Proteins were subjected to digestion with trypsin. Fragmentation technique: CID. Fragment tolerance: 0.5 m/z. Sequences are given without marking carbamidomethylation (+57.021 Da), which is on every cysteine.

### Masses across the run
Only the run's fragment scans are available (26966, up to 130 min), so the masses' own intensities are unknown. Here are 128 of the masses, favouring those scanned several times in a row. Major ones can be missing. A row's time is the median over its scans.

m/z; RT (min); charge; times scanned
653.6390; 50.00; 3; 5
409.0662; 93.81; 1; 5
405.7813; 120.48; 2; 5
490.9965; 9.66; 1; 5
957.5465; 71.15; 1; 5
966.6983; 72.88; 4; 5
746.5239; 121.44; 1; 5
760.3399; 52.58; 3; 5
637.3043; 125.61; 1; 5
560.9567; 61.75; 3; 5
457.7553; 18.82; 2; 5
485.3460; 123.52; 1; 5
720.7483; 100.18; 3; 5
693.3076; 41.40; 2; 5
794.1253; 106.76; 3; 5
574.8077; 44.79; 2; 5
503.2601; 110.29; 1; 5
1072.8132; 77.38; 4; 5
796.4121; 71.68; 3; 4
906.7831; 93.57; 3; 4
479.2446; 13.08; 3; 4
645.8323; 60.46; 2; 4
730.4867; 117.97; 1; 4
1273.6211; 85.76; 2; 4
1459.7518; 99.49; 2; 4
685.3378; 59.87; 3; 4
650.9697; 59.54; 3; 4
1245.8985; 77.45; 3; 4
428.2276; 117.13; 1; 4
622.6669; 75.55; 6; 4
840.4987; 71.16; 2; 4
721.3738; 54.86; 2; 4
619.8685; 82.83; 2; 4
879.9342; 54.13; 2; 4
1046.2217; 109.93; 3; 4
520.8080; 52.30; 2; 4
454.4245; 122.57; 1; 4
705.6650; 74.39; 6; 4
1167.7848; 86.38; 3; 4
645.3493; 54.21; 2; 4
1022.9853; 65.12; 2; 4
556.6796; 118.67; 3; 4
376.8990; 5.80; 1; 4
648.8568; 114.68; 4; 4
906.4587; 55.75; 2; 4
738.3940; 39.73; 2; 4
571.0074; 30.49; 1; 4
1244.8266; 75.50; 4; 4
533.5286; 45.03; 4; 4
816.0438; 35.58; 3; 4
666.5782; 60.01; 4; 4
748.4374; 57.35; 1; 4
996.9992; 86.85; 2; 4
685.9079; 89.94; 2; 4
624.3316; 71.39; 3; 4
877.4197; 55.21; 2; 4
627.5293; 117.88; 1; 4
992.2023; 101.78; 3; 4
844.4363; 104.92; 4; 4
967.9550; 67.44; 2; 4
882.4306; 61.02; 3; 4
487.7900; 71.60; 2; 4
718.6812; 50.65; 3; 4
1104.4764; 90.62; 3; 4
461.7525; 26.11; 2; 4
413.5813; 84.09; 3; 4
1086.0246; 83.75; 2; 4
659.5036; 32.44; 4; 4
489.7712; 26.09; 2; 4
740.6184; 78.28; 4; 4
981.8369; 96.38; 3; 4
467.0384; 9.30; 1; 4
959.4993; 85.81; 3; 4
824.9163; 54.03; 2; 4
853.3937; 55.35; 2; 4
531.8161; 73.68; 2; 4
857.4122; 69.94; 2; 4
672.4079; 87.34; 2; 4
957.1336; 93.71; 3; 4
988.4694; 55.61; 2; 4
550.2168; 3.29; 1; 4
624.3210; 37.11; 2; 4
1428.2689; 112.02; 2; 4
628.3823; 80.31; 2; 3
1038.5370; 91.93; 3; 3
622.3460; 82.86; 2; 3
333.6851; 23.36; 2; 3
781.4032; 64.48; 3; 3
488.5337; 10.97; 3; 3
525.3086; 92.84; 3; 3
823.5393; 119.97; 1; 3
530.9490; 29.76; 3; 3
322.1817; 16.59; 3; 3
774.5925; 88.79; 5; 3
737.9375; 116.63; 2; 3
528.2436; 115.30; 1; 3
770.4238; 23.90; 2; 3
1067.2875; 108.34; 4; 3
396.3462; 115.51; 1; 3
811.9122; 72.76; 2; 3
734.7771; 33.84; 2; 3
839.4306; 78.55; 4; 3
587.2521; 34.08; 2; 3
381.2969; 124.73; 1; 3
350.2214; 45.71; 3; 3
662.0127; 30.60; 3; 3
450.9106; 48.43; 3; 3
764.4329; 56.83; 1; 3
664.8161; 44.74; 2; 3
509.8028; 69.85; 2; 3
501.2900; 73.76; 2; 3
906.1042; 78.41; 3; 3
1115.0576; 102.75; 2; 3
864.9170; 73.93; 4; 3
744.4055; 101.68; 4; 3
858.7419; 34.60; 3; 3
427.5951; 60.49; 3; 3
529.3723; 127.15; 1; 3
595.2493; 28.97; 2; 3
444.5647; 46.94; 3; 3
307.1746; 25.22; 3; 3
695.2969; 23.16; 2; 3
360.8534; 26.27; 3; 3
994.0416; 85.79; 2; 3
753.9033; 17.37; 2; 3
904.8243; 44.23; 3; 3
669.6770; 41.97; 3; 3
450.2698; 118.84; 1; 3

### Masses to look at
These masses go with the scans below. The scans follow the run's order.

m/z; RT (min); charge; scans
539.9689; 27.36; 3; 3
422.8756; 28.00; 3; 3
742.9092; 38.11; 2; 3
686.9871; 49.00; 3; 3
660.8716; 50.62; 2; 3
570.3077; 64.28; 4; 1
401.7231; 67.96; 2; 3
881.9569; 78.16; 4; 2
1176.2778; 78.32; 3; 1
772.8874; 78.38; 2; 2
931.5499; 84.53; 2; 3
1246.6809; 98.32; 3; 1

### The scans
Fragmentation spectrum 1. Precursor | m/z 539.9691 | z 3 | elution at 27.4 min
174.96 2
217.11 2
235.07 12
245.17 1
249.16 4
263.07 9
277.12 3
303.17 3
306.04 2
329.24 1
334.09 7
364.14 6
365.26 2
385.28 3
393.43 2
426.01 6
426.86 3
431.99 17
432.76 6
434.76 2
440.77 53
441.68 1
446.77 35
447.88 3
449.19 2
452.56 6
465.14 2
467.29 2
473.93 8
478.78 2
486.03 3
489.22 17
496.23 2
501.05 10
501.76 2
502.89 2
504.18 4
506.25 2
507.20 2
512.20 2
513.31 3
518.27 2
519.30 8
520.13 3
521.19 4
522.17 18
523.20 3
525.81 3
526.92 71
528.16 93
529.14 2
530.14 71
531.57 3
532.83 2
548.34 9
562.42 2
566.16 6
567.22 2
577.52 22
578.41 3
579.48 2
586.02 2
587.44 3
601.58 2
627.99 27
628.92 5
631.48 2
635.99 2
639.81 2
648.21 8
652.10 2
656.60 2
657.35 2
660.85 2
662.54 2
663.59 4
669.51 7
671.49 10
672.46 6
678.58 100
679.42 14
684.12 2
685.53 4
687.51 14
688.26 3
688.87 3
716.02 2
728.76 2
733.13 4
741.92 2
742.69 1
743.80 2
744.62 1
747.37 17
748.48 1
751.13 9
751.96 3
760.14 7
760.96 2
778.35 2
Matched peaks: 657.35 -> y6, 526.92 -> y9^2, 577.52 -> y10^2, 627.99 -> y11^2, 678.58 -> y12^2, 263.07 -> b2, 364.14 -> b3, 530.14 -> b9^2, 751.13 -> y13-H2O^2, 548.34 -> b5-H2O, 235.07 -> a2, 365.26 -> b3 isotope
Call: VYTTTPK[Acetyl]KPNSALR - 70%; or VYTTTPKK[Acetyl]PNSALR - 25%

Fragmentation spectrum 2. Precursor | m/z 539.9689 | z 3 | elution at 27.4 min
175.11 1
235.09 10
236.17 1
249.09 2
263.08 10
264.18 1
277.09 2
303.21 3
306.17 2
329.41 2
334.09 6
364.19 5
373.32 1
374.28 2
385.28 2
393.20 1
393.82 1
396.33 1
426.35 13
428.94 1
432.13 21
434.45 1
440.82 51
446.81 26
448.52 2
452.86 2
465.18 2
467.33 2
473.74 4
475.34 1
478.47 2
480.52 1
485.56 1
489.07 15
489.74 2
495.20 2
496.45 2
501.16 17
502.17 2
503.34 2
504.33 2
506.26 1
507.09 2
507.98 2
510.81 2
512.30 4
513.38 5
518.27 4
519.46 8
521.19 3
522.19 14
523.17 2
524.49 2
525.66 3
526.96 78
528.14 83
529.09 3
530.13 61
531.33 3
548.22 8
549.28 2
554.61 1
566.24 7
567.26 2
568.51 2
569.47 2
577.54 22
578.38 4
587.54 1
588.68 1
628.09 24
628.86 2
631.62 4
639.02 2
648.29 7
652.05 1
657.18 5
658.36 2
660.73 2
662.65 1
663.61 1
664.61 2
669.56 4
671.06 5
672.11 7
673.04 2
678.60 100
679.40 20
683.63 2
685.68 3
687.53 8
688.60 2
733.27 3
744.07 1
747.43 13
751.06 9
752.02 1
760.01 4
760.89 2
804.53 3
Matched peaks: 478.47 -> y8^2, 526.96 -> y9^2, 577.54 -> y10^2, 628.09 -> y11^2, 678.60 -> y12^2, 760.01 -> y13^2, 263.08 -> b2, 364.19 -> b3, 566.24 -> b5, 530.13 -> b9^2, 751.06 -> y13-H2O^2, 501.16 -> y13-H2O^3, 548.22 -> b5-H2O, 235.09 -> a2, 549.28 -> b5-H2O isotope, 567.26 -> b5 isotope
Call: VYTTTPK[Acetyl]KPNSALR - 75%; or VYTTTPKK[Acetyl]PNSALR - 20%

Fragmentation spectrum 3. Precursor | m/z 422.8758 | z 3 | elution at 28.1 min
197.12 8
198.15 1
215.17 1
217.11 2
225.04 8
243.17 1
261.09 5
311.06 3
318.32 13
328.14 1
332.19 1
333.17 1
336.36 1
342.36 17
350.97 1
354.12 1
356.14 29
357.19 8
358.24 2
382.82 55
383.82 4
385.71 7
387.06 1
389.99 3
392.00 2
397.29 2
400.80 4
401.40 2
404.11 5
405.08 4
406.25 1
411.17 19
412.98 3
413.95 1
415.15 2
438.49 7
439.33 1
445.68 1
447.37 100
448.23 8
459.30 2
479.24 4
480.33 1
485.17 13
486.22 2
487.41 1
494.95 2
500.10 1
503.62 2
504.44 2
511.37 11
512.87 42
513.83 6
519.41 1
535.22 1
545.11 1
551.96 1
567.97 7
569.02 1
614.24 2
Matched peaks: 479.24 -> y4, 318.32 -> y5^2, 382.82 -> y6^2, 447.37 -> y7^2, 512.87 -> y8^2, 342.36 -> y8^3, 225.04 -> b2-H2O, 356.14 -> b3-H2O, 485.17 -> b4-H2O, 357.19 -> b3-H2O isotope, 480.33 -> y4 isotope, 486.22 -> b4-H2O isotope
Call: EIMEERFGQK - 99%

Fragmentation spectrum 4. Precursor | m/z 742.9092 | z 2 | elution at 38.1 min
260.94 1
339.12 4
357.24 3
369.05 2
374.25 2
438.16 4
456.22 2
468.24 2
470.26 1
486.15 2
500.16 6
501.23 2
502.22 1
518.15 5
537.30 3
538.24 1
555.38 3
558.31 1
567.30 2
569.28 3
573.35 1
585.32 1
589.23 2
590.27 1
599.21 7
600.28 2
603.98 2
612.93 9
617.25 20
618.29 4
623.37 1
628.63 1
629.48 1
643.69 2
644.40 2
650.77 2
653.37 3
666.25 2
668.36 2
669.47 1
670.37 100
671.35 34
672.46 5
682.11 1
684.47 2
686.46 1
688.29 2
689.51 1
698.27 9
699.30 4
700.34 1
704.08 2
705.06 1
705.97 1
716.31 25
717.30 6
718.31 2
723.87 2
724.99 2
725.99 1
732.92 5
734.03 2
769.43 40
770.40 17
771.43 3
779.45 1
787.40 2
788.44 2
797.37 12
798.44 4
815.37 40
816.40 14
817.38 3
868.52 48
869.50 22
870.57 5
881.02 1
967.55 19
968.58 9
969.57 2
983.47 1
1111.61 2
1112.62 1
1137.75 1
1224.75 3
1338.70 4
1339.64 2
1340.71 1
Matched peaks: 374.25 -> y3, 670.37 -> y6, 769.43 -> y7, 868.52 -> y8, 967.55 -> y9, 569.28 -> y10^2, 1224.75 -> y11, 612.93 -> y11^2, 518.15 -> b4, 617.25 -> b5, 716.31 -> b6, 815.37 -> b7, 1111.61 -> b10, 1338.70 -> b12, 357.24 -> y3-NH3, 555.38 -> y5-H2O, 653.37 -> y6-NH3, 668.36 -> y12-H2O^2, 500.16 -> b4-H2O, 599.21 -> b5-H2O, 698.27 -> b6-H2O, 797.37 -> b7-H2O, 589.23 -> a5, 787.40 -> a7, 618.29 -> b5 isotope, 671.35 -> y6 isotope, 717.30 -> b6 isotope, 770.40 -> y7 isotope, 816.40 -> b7 isotope, 869.50 -> y8 isotope, 968.58 -> y9 isotope, 1112.62 -> b10 isotope, 1339.64 -> b12 isotope
Call: MESK[Acetyl]VVVPAQGK[Acetyl]K - 99%

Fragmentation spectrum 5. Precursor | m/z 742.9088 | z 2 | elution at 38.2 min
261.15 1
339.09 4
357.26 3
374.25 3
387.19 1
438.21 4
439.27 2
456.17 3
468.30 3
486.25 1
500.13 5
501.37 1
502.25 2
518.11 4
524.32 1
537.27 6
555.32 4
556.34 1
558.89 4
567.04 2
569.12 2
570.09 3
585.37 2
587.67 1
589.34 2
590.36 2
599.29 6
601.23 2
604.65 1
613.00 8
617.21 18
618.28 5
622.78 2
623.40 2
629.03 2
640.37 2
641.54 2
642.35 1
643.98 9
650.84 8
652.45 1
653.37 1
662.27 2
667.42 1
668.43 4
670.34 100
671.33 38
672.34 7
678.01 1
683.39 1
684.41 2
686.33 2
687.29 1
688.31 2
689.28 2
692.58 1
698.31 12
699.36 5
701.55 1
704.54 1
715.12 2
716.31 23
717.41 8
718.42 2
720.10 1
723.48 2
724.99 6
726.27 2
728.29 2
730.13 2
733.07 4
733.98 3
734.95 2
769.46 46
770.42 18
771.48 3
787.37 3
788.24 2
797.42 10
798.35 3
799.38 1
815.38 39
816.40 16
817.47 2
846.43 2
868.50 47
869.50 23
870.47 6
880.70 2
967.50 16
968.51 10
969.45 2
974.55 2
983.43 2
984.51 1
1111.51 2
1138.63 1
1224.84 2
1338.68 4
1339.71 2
Same precursor as scan 4 and at about the same time. The peaks in common include scan 4's b10, b12, y3, y6, y7, y8, y9 and y11^2.
Matched peaks: 374.25 -> y3, 502.25 -> y4, 670.34 -> y6, 769.46 -> y7, 868.50 -> y8, 967.50 -> y9, 613.00 -> y11^2, 518.11 -> b4, 617.21 -> b5, 716.31 -> b6, 815.38 -> b7, 1111.51 -> b10, 1338.68 -> b12, 357.26 -> y3-NH3, 555.32 -> y5-H2O, 500.13 -> b4-H2O, 599.29 -> b5-H2O, 698.31 -> b6-H2O, 797.42 -> b7-H2O, 688.31 -> a6, 787.37 -> a7, 618.28 -> b5 isotope, 671.33 -> y6 isotope, 717.41 -> b6 isotope, 770.42 -> y7 isotope, 816.40 -> b7 isotope, 869.50 -> y8 isotope, 968.51 -> y9 isotope, 1339.71 -> b12 isotope
Call: MESK[Acetyl]VVVPAQGK[Acetyl]K - 95%

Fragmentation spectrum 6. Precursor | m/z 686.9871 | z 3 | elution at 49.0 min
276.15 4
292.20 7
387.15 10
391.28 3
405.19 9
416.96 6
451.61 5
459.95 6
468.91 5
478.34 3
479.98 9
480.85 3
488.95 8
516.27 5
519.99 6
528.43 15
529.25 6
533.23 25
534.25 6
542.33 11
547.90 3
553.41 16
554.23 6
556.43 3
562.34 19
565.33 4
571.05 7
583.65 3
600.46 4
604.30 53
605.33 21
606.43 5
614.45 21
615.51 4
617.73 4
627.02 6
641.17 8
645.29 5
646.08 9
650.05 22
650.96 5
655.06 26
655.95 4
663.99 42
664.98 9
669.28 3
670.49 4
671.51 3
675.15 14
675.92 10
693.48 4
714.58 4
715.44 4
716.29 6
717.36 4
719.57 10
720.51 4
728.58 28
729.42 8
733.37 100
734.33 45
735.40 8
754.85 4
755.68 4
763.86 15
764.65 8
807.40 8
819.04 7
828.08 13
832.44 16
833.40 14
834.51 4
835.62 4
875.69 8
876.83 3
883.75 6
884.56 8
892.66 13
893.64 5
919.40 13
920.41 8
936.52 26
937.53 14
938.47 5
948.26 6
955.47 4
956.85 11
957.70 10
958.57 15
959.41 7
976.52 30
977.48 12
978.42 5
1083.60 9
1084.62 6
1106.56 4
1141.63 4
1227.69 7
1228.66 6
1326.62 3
Matched peaks: 276.15 -> y2, 405.19 -> y3, 533.23 -> y4, 604.30 -> y5, 733.37 -> y6, 832.44 -> y7, 976.52 -> y9, 488.95 -> y9^2, 884.56 -> y16^2, 292.20 -> b2, 391.28 -> b3, 478.34 -> b4, 807.40 -> b7, 936.52 -> b8, 1083.60 -> b9, 542.33 -> b9^2, 1227.69 -> b11, 614.45 -> b11^2, 1326.62 -> b12, 663.99 -> b12^2, 728.58 -> b13^2, 763.86 -> b14^2, 828.08 -> b15^2, 892.66 -> b16^2, 956.85 -> b17^2, 387.15 -> y3-H2O, 516.27 -> y4-NH3, 716.29 -> y6-NH3, 479.98 -> y9-H2O^2, 553.41 -> y10-H2O^2, 655.06 -> b12-H2O^2, 719.57 -> b13-H2O^2, 919.40 -> y8 or b8-NH3, 534.25 -> y4 isotope, 605.33 -> y5 isotope, 717.36 -> y6-NH3 isotope, 734.33 -> y6 isotope, 937.53 -> b8 isotope, 977.48 -> y9 isotope, 1084.62 -> b9 isotope, 1228.66 -> b11 isotope
Call: YKVSDVDEFGSVEAQEEK - 99%

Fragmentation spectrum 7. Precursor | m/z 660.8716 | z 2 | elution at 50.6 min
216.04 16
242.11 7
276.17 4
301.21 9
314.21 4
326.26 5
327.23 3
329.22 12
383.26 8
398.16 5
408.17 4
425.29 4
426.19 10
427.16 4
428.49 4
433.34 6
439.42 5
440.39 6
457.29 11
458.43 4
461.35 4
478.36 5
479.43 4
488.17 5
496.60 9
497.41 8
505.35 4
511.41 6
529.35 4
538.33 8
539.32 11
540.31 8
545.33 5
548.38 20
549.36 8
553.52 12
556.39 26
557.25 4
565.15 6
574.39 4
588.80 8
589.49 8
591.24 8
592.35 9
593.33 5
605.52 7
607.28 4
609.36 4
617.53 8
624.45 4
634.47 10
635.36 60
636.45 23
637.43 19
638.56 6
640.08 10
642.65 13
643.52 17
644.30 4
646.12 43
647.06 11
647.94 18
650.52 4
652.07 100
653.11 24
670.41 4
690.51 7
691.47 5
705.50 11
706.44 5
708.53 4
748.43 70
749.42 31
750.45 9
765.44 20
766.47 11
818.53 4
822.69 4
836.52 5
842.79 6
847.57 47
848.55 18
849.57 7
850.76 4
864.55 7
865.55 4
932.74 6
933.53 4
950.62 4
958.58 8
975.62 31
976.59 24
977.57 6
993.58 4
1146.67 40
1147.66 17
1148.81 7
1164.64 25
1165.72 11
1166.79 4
Matched peaks: 478.36 -> y3, 765.44 -> y6, 383.26 -> y6^2, 864.55 -> y7, 553.52 -> y9^2, 588.80 -> y10^2, 216.04 -> b3, 329.22 -> b4, 457.29 -> b5, 556.39 -> b6, 1146.67 -> b11, 314.21 -> y2-NH3, 461.35 -> y3-NH3, 548.38 -> y4-NH3, 635.36 -> y5-NH3, 748.43 -> y6-NH3, 538.33 -> b6-H2O, 539.32 -> b6-NH3, 301.21 -> a4, 652.07 -> precursor-H2O^2, 458.43 -> b5 isotope, 549.36 -> y4-NH3 isotope, 557.25 -> b6 isotope, 636.45 -> y5-NH3 isotope, 749.42 -> y6-NH3 isotope, 766.47 -> y6 isotope, 865.55 -> y7 isotope, 1147.66 -> b11 isotope
Call: SGAIQVLSSFRR - 99%

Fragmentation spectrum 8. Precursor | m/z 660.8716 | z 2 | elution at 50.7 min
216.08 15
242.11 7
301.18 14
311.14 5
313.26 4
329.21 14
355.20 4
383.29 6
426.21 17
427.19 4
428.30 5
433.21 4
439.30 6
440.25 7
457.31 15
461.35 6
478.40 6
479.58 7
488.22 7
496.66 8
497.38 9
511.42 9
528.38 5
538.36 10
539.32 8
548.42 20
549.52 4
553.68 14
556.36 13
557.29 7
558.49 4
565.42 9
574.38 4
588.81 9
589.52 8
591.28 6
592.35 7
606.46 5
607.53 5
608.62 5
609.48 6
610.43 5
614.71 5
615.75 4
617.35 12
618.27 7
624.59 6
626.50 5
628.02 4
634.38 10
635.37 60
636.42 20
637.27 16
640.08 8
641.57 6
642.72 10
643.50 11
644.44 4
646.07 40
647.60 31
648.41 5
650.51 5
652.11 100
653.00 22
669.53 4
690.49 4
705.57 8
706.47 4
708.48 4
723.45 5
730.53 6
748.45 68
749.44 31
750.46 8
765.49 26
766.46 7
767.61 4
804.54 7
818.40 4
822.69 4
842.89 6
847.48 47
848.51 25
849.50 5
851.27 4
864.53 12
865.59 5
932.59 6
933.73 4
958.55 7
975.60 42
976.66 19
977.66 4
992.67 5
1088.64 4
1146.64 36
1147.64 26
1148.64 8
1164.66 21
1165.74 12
Same precursor as scan 7 and at about the same time. Shared peaks include scan 7's b5, b6, b11, y3, y6, y6^2, y7 and y10^2.
Matched peaks: 478.40 -> y3, 565.42 -> y4, 765.49 -> y6, 383.29 -> y6^2, 864.53 -> y7, 992.67 -> y8, 588.81 -> y10^2, 617.35 -> y11^2, 216.08 -> b3, 329.21 -> b4, 457.31 -> b5, 556.36 -> b6, 669.53 -> b7, 1146.64 -> b11, 313.26 -> y2-H2O, 461.35 -> y3-NH3, 634.38 -> y5-H2O, 635.37 -> y5-NH3, 748.45 -> y6-NH3, 847.48 -> y7-NH3, 975.60 -> y8-NH3, 1088.64 -> y9-NH3, 311.14 -> b4-H2O, 439.30 -> b5-H2O, 440.25 -> b5-NH3, 538.36 -> b6-H2O, 301.18 -> a4, 528.38 -> a6, 652.11 -> precursor-H2O^2, 636.42 -> y5-NH3 isotope, 749.44 -> y6-NH3 isotope, 766.46 -> y6 isotope, 848.51 -> y7-NH3 isotope, 865.59 -> y7 isotope, 976.66 -> y8-NH3 isotope, 1147.64 -> b11 isotope
Call: SGAIQVLSSFRR - 99%

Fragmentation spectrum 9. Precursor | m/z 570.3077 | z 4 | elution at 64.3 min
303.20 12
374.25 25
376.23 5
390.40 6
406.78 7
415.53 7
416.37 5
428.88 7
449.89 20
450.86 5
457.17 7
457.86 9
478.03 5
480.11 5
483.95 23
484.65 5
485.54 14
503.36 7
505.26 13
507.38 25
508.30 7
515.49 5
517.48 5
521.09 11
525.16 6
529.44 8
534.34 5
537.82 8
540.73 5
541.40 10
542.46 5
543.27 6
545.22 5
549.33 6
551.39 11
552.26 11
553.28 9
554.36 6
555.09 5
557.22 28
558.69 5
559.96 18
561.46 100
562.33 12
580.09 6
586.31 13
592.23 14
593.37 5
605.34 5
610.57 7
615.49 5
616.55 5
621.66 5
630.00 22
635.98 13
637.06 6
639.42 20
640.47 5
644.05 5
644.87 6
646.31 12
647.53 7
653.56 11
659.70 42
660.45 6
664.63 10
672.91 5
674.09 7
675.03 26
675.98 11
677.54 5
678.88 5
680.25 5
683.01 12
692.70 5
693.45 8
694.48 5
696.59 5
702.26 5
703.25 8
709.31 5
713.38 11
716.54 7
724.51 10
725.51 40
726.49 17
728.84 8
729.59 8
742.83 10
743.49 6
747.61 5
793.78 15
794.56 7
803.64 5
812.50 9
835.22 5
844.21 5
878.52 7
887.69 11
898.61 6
Matched peaks: 303.20 -> y3, 374.25 -> y4, 505.26 -> y5, 592.23 -> y6, 693.45 -> y7, 743.49 -> b6, 485.54 -> b8^2, 521.09 -> b9^2, 664.63 -> b12^2, 793.78 -> b14^2, 887.69 -> b16^2, 659.70 -> b18^3, 725.51 -> b6-H2O, 593.37 -> y6 isotope, 726.49 -> b6-H2O isotope
Call: LKKPLYILATADEETSMAGAR - 99%

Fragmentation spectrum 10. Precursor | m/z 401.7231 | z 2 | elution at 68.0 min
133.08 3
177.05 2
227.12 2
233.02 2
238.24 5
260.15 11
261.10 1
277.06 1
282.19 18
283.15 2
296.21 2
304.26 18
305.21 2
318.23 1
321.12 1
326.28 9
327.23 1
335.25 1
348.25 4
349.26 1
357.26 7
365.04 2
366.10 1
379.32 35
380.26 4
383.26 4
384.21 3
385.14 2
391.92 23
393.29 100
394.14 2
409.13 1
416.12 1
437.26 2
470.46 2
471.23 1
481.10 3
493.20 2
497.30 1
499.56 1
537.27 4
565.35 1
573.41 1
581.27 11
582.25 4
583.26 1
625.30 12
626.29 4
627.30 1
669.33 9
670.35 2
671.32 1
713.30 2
Matched peaks: no ion series assigned
Call: no reliable match

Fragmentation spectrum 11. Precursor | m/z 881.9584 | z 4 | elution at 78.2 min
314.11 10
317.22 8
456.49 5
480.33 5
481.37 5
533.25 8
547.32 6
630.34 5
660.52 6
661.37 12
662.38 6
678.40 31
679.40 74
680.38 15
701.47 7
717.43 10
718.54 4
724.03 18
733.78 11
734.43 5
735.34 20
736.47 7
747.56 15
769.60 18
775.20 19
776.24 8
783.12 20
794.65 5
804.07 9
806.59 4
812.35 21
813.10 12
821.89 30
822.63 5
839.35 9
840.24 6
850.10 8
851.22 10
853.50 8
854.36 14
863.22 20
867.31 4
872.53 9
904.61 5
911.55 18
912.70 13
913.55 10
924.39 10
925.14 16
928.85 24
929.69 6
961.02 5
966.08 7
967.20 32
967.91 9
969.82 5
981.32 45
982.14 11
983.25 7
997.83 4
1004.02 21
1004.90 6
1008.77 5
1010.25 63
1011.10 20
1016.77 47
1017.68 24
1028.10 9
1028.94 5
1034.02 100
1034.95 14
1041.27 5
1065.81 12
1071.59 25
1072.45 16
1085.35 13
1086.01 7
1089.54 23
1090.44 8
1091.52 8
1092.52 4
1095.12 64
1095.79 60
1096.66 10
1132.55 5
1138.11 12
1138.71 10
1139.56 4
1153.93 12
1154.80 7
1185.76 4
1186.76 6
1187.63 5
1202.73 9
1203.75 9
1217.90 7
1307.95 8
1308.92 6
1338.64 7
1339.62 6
Matched peaks: 630.34 -> y6, 701.47 -> y7, 911.55 -> y9, 1202.73 -> y11, 851.22 -> y16^2, 924.39 -> y17^2, 981.32 -> y18^2, 1016.77 -> y19^2, 678.40 -> y19^3, 1085.35 -> y20^2, 724.03 -> y20^3, 1153.93 -> y21^2, 967.20 -> y26^3, 1010.25 -> y27^3, 1034.02 -> y28^3, 1095.12 -> y30^3, 1138.11 -> y31^3, 1091.52 -> b10, 747.56 -> b13^2, 783.12 -> b14^2, 839.35 -> b15^2, 1307.95 -> b23^2, 480.33 -> b5-H2O, 1338.64 -> b12-H2O, 1095.79 -> b20-H2O^2, 912.70 -> y9 isotope, 1092.52 -> b10 isotope
Call: IEALAEDFSDKHHALFLGRGDQYPIALEGALK - 99%

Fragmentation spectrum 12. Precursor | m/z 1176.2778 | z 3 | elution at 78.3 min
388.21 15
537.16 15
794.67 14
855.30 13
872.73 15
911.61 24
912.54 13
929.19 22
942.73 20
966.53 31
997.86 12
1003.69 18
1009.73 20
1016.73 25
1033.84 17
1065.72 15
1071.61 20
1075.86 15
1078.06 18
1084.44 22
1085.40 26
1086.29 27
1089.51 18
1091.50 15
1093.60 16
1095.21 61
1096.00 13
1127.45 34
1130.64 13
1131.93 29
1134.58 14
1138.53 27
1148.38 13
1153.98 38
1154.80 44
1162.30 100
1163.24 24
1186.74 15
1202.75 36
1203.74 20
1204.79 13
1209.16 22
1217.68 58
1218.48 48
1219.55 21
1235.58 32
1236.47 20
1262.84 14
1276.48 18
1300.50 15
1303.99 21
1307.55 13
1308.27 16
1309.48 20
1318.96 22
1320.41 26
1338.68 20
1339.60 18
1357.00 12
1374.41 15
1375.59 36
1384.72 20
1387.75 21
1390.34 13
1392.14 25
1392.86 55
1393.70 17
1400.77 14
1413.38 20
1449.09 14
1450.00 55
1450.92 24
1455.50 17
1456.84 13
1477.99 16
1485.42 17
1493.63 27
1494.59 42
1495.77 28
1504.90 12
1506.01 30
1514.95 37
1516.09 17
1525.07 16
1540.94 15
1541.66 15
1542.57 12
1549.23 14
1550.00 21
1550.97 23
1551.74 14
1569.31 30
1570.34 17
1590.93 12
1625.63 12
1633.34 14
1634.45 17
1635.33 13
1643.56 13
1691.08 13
Matched peaks: 388.21 -> y4, 911.61 -> y9, 1202.75 -> y11, 794.67 -> y15^2, 1016.73 -> y19^2, 1085.40 -> y20^2, 1153.98 -> y21^2, 1217.68 -> y22^2, 1318.96 -> y24^2, 1392.14 -> y25^2, 1450.00 -> y26^2, 1550.00 -> y28^2, 1095.21 -> y30^3, 1091.50 -> b10, 1493.63 -> b13, 1162.30 -> b21^2, 1307.55 -> b23^2, 1504.90 -> b27^2, 1569.31 -> b28^2, 1338.68 -> b12-H2O, 912.54 -> y9 isotope, 1203.74 -> y11 isotope, 1339.60 -> b12-H2O isotope
Call: IEALAEDFSDKHHALFLGRGDQYPIALEGALK isolated at M+2 - 99%

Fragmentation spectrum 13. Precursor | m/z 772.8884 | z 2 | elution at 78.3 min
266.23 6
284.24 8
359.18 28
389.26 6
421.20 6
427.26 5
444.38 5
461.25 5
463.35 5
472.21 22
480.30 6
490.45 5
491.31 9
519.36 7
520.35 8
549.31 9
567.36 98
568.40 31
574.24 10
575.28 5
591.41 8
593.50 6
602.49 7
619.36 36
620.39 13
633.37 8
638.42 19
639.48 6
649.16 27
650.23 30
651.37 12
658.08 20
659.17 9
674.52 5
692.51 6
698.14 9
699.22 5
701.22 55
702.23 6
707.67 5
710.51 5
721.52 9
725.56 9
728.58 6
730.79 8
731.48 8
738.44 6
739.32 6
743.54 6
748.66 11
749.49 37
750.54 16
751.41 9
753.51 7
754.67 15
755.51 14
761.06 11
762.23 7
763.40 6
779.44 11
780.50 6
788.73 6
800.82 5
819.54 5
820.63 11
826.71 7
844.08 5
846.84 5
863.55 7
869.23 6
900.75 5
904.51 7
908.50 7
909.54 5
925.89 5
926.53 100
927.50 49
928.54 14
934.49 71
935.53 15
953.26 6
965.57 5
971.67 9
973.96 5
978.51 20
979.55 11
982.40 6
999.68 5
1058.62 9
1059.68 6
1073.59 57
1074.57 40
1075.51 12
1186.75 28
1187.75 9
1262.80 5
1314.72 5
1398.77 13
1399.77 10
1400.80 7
Matched peaks: 284.24 -> y2, 567.36 -> y4, 779.44 -> y6, 926.53 -> y7, 1073.59 -> y8, 1186.75 -> y9, 1314.72 -> y10, 658.08 -> y10^2, 359.18 -> b3, 472.21 -> b4, 619.36 -> b5, 863.55 -> b7, 978.51 -> b8, 1398.77 -> b11, 266.23 -> y2-H2O, 549.31 -> y4-H2O, 908.50 -> y7-H2O, 602.49 -> b5-NH3, 1058.62 -> b9-NH3, 444.38 -> a4, 591.41 -> a5, 738.44 -> a6, 568.40 -> y4 isotope, 620.39 -> b5 isotope, 780.50 -> y6 isotope, 927.50 -> y7 isotope, 979.55 -> b8 isotope, 1059.68 -> b9-NH3 isotope, 1074.57 -> y8 isotope, 1187.75 -> y9 isotope, 1399.77 -> b11 isotope
Call: MVQLFFPDPWHK - 99%

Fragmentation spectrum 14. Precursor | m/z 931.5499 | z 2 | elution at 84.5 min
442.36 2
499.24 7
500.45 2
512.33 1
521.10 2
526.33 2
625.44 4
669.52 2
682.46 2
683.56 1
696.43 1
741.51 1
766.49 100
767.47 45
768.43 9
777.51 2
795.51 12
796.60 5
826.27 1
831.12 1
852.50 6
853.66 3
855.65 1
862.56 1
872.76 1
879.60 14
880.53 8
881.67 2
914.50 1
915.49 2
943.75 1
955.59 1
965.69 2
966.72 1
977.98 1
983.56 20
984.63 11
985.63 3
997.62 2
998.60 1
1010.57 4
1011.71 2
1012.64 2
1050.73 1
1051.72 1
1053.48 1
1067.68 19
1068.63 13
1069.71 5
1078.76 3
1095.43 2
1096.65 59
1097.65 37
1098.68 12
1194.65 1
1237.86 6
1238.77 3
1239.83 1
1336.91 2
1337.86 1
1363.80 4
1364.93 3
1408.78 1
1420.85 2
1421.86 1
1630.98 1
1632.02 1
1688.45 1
Matched peaks: 499.24 -> y5, 766.49 -> y7, 879.60 -> y8, 1010.57 -> y9, 1067.68 -> y10, 1237.86 -> y11, 1336.91 -> y12, 625.44 -> b6, 795.51 -> b7, 852.50 -> b8, 983.56 -> b9, 1096.65 -> b10, 1363.80 -> b12, 682.46 -> b12^2, 1420.85 -> b13, 1630.98 -> b15, 965.69 -> b9-H2O, 1078.76 -> b10-H2O, 767.47 -> y7 isotope, 796.60 -> b7 isotope, 853.66 -> b8 isotope, 880.53 -> y8 isotope, 966.72 -> b9-H2O isotope, 984.63 -> b9 isotope, 1011.71 -> y9 isotope, 1068.63 -> y10 isotope, 1097.65 -> b10 isotope, 1238.77 -> y11 isotope, 1337.86 -> y12 isotope, 1364.93 -> b12 isotope, 1421.86 -> b13 isotope
Call: VIEIAVK[Acetyl]GMLPK[Acetyl]GPLGR - 90%

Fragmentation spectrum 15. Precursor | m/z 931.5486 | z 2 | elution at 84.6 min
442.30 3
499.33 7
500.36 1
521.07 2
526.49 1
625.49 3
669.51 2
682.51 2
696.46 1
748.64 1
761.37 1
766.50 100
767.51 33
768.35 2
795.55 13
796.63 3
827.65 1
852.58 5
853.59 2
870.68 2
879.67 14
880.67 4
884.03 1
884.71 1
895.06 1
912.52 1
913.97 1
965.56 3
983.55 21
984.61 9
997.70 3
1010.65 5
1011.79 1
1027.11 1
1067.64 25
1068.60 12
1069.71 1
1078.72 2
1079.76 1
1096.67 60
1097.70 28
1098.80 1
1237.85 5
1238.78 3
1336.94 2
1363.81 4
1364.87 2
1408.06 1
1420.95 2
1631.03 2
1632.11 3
The same precursor as scan 14 and at about the same time. Shared peaks include that scan's b15, y5, y7, y8, y9, y10, y11 and y12.
Matched peaks: 442.30 -> y4, 499.33 -> y5, 766.50 -> y7, 879.67 -> y8, 1010.65 -> y9, 1067.64 -> y10, 1237.85 -> y11, 1336.94 -> y12, 625.49 -> b6, 795.55 -> b7, 852.58 -> b8, 983.55 -> b9, 1096.67 -> b10, 1363.81 -> b12, 682.51 -> b12^2, 1420.95 -> b13, 1631.03 -> b15, 1632.11 -> y15-H2O, 965.56 -> b9-H2O, 1078.72 -> b10-H2O, 500.36 -> y5 isotope, 767.51 -> y7 isotope, 796.63 -> b7 isotope, 853.59 -> b8 isotope, 880.67 -> y8 isotope, 984.61 -> b9 isotope, 1011.79 -> y9 isotope, 1068.60 -> y10 isotope, 1097.70 -> b10 isotope, 1238.78 -> y11 isotope, 1364.87 -> b12 isotope
Call: VIEIAVK[Acetyl]GMLPK[Acetyl]GPLGR - 90%

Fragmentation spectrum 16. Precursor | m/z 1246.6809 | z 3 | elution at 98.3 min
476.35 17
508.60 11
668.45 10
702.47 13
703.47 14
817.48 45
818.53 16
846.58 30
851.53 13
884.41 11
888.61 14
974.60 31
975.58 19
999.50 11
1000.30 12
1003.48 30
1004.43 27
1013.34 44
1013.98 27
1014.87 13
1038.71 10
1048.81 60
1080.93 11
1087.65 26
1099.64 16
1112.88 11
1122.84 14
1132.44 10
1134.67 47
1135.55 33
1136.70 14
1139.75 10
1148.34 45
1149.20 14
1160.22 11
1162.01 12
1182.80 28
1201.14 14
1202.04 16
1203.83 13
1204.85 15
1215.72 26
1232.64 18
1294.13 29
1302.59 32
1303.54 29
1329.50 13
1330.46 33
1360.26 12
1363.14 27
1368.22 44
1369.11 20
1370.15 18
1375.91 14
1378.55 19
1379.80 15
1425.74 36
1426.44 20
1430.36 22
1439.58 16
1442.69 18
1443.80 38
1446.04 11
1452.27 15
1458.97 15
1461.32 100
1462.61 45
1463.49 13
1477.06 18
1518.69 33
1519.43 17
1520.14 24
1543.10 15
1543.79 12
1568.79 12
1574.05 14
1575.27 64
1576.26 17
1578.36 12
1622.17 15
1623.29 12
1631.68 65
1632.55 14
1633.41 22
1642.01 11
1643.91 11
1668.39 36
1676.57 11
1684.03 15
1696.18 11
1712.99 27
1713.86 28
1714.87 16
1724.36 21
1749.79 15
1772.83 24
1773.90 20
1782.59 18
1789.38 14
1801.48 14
Matched peaks: 846.58 -> y7, 974.60 -> y8, 1087.65 -> y9, 1215.72 -> y10, 1048.81 -> y18^2, 1148.34 -> y20^2, 1204.85 -> y21^2, 1302.59 -> y23^2, 1368.22 -> y24^2, 1461.32 -> y26^2, 1518.69 -> y27^2, 1575.27 -> y28^2, 1631.68 -> y29^2, 1772.83 -> y32^2, 476.35 -> b5, 702.47 -> b7, 817.48 -> b8, 888.61 -> b9, 1003.48 -> b10, 1134.67 -> b11, 1443.80 -> b14, 1642.01 -> b16, 1712.99 -> b17, 1668.39 -> b31^2, 1782.59 -> b33^2, 1013.34 -> y17^2 or y27^3, 1425.74 -> y25^2 or b14-H2O, 818.53 -> b8 isotope, 975.58 -> y8 isotope, 1135.55 -> b11 isotope, 1713.86 -> b17 isotope
Call: HGPLALIDADMPVIVVAPNN[Deamidated]ELLEKLKSNIEEVR - 45%; or HGPLALIDADMPVIVVAPN[Deamidated]NELLEKLKSNIEEVR - 30%

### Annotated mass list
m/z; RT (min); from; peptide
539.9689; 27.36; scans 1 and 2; VYTTTPK[Acetyl]KPNSALR (site uncertain)
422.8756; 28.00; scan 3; EIMEERFGQK
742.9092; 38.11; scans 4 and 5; MESK[Acetyl]VVVPAQGK[Acetyl]K
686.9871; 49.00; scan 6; YKVSDVDEFGSVEAQEEK
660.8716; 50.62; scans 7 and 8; SGAIQVLSSFRR
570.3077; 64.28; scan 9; LKKPLYILATADEETSMAGAR
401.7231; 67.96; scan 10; unknown
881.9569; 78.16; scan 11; IEALAEDFSDKHHALFLGRGDQYPIALEGALK
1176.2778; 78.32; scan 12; IEALAEDFSDKHHALFLGRGDQYPIALEGALK isolated at M+2
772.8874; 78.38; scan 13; MVQLFFPDPWHK
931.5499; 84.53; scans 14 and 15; VIEIAVK[Acetyl]GMLPK[Acetyl]GPLGR
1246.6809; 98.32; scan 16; HGPLALIDADMPVIVVAPNN[Deamidated]ELLEKLKSNIEEVR (only a guess)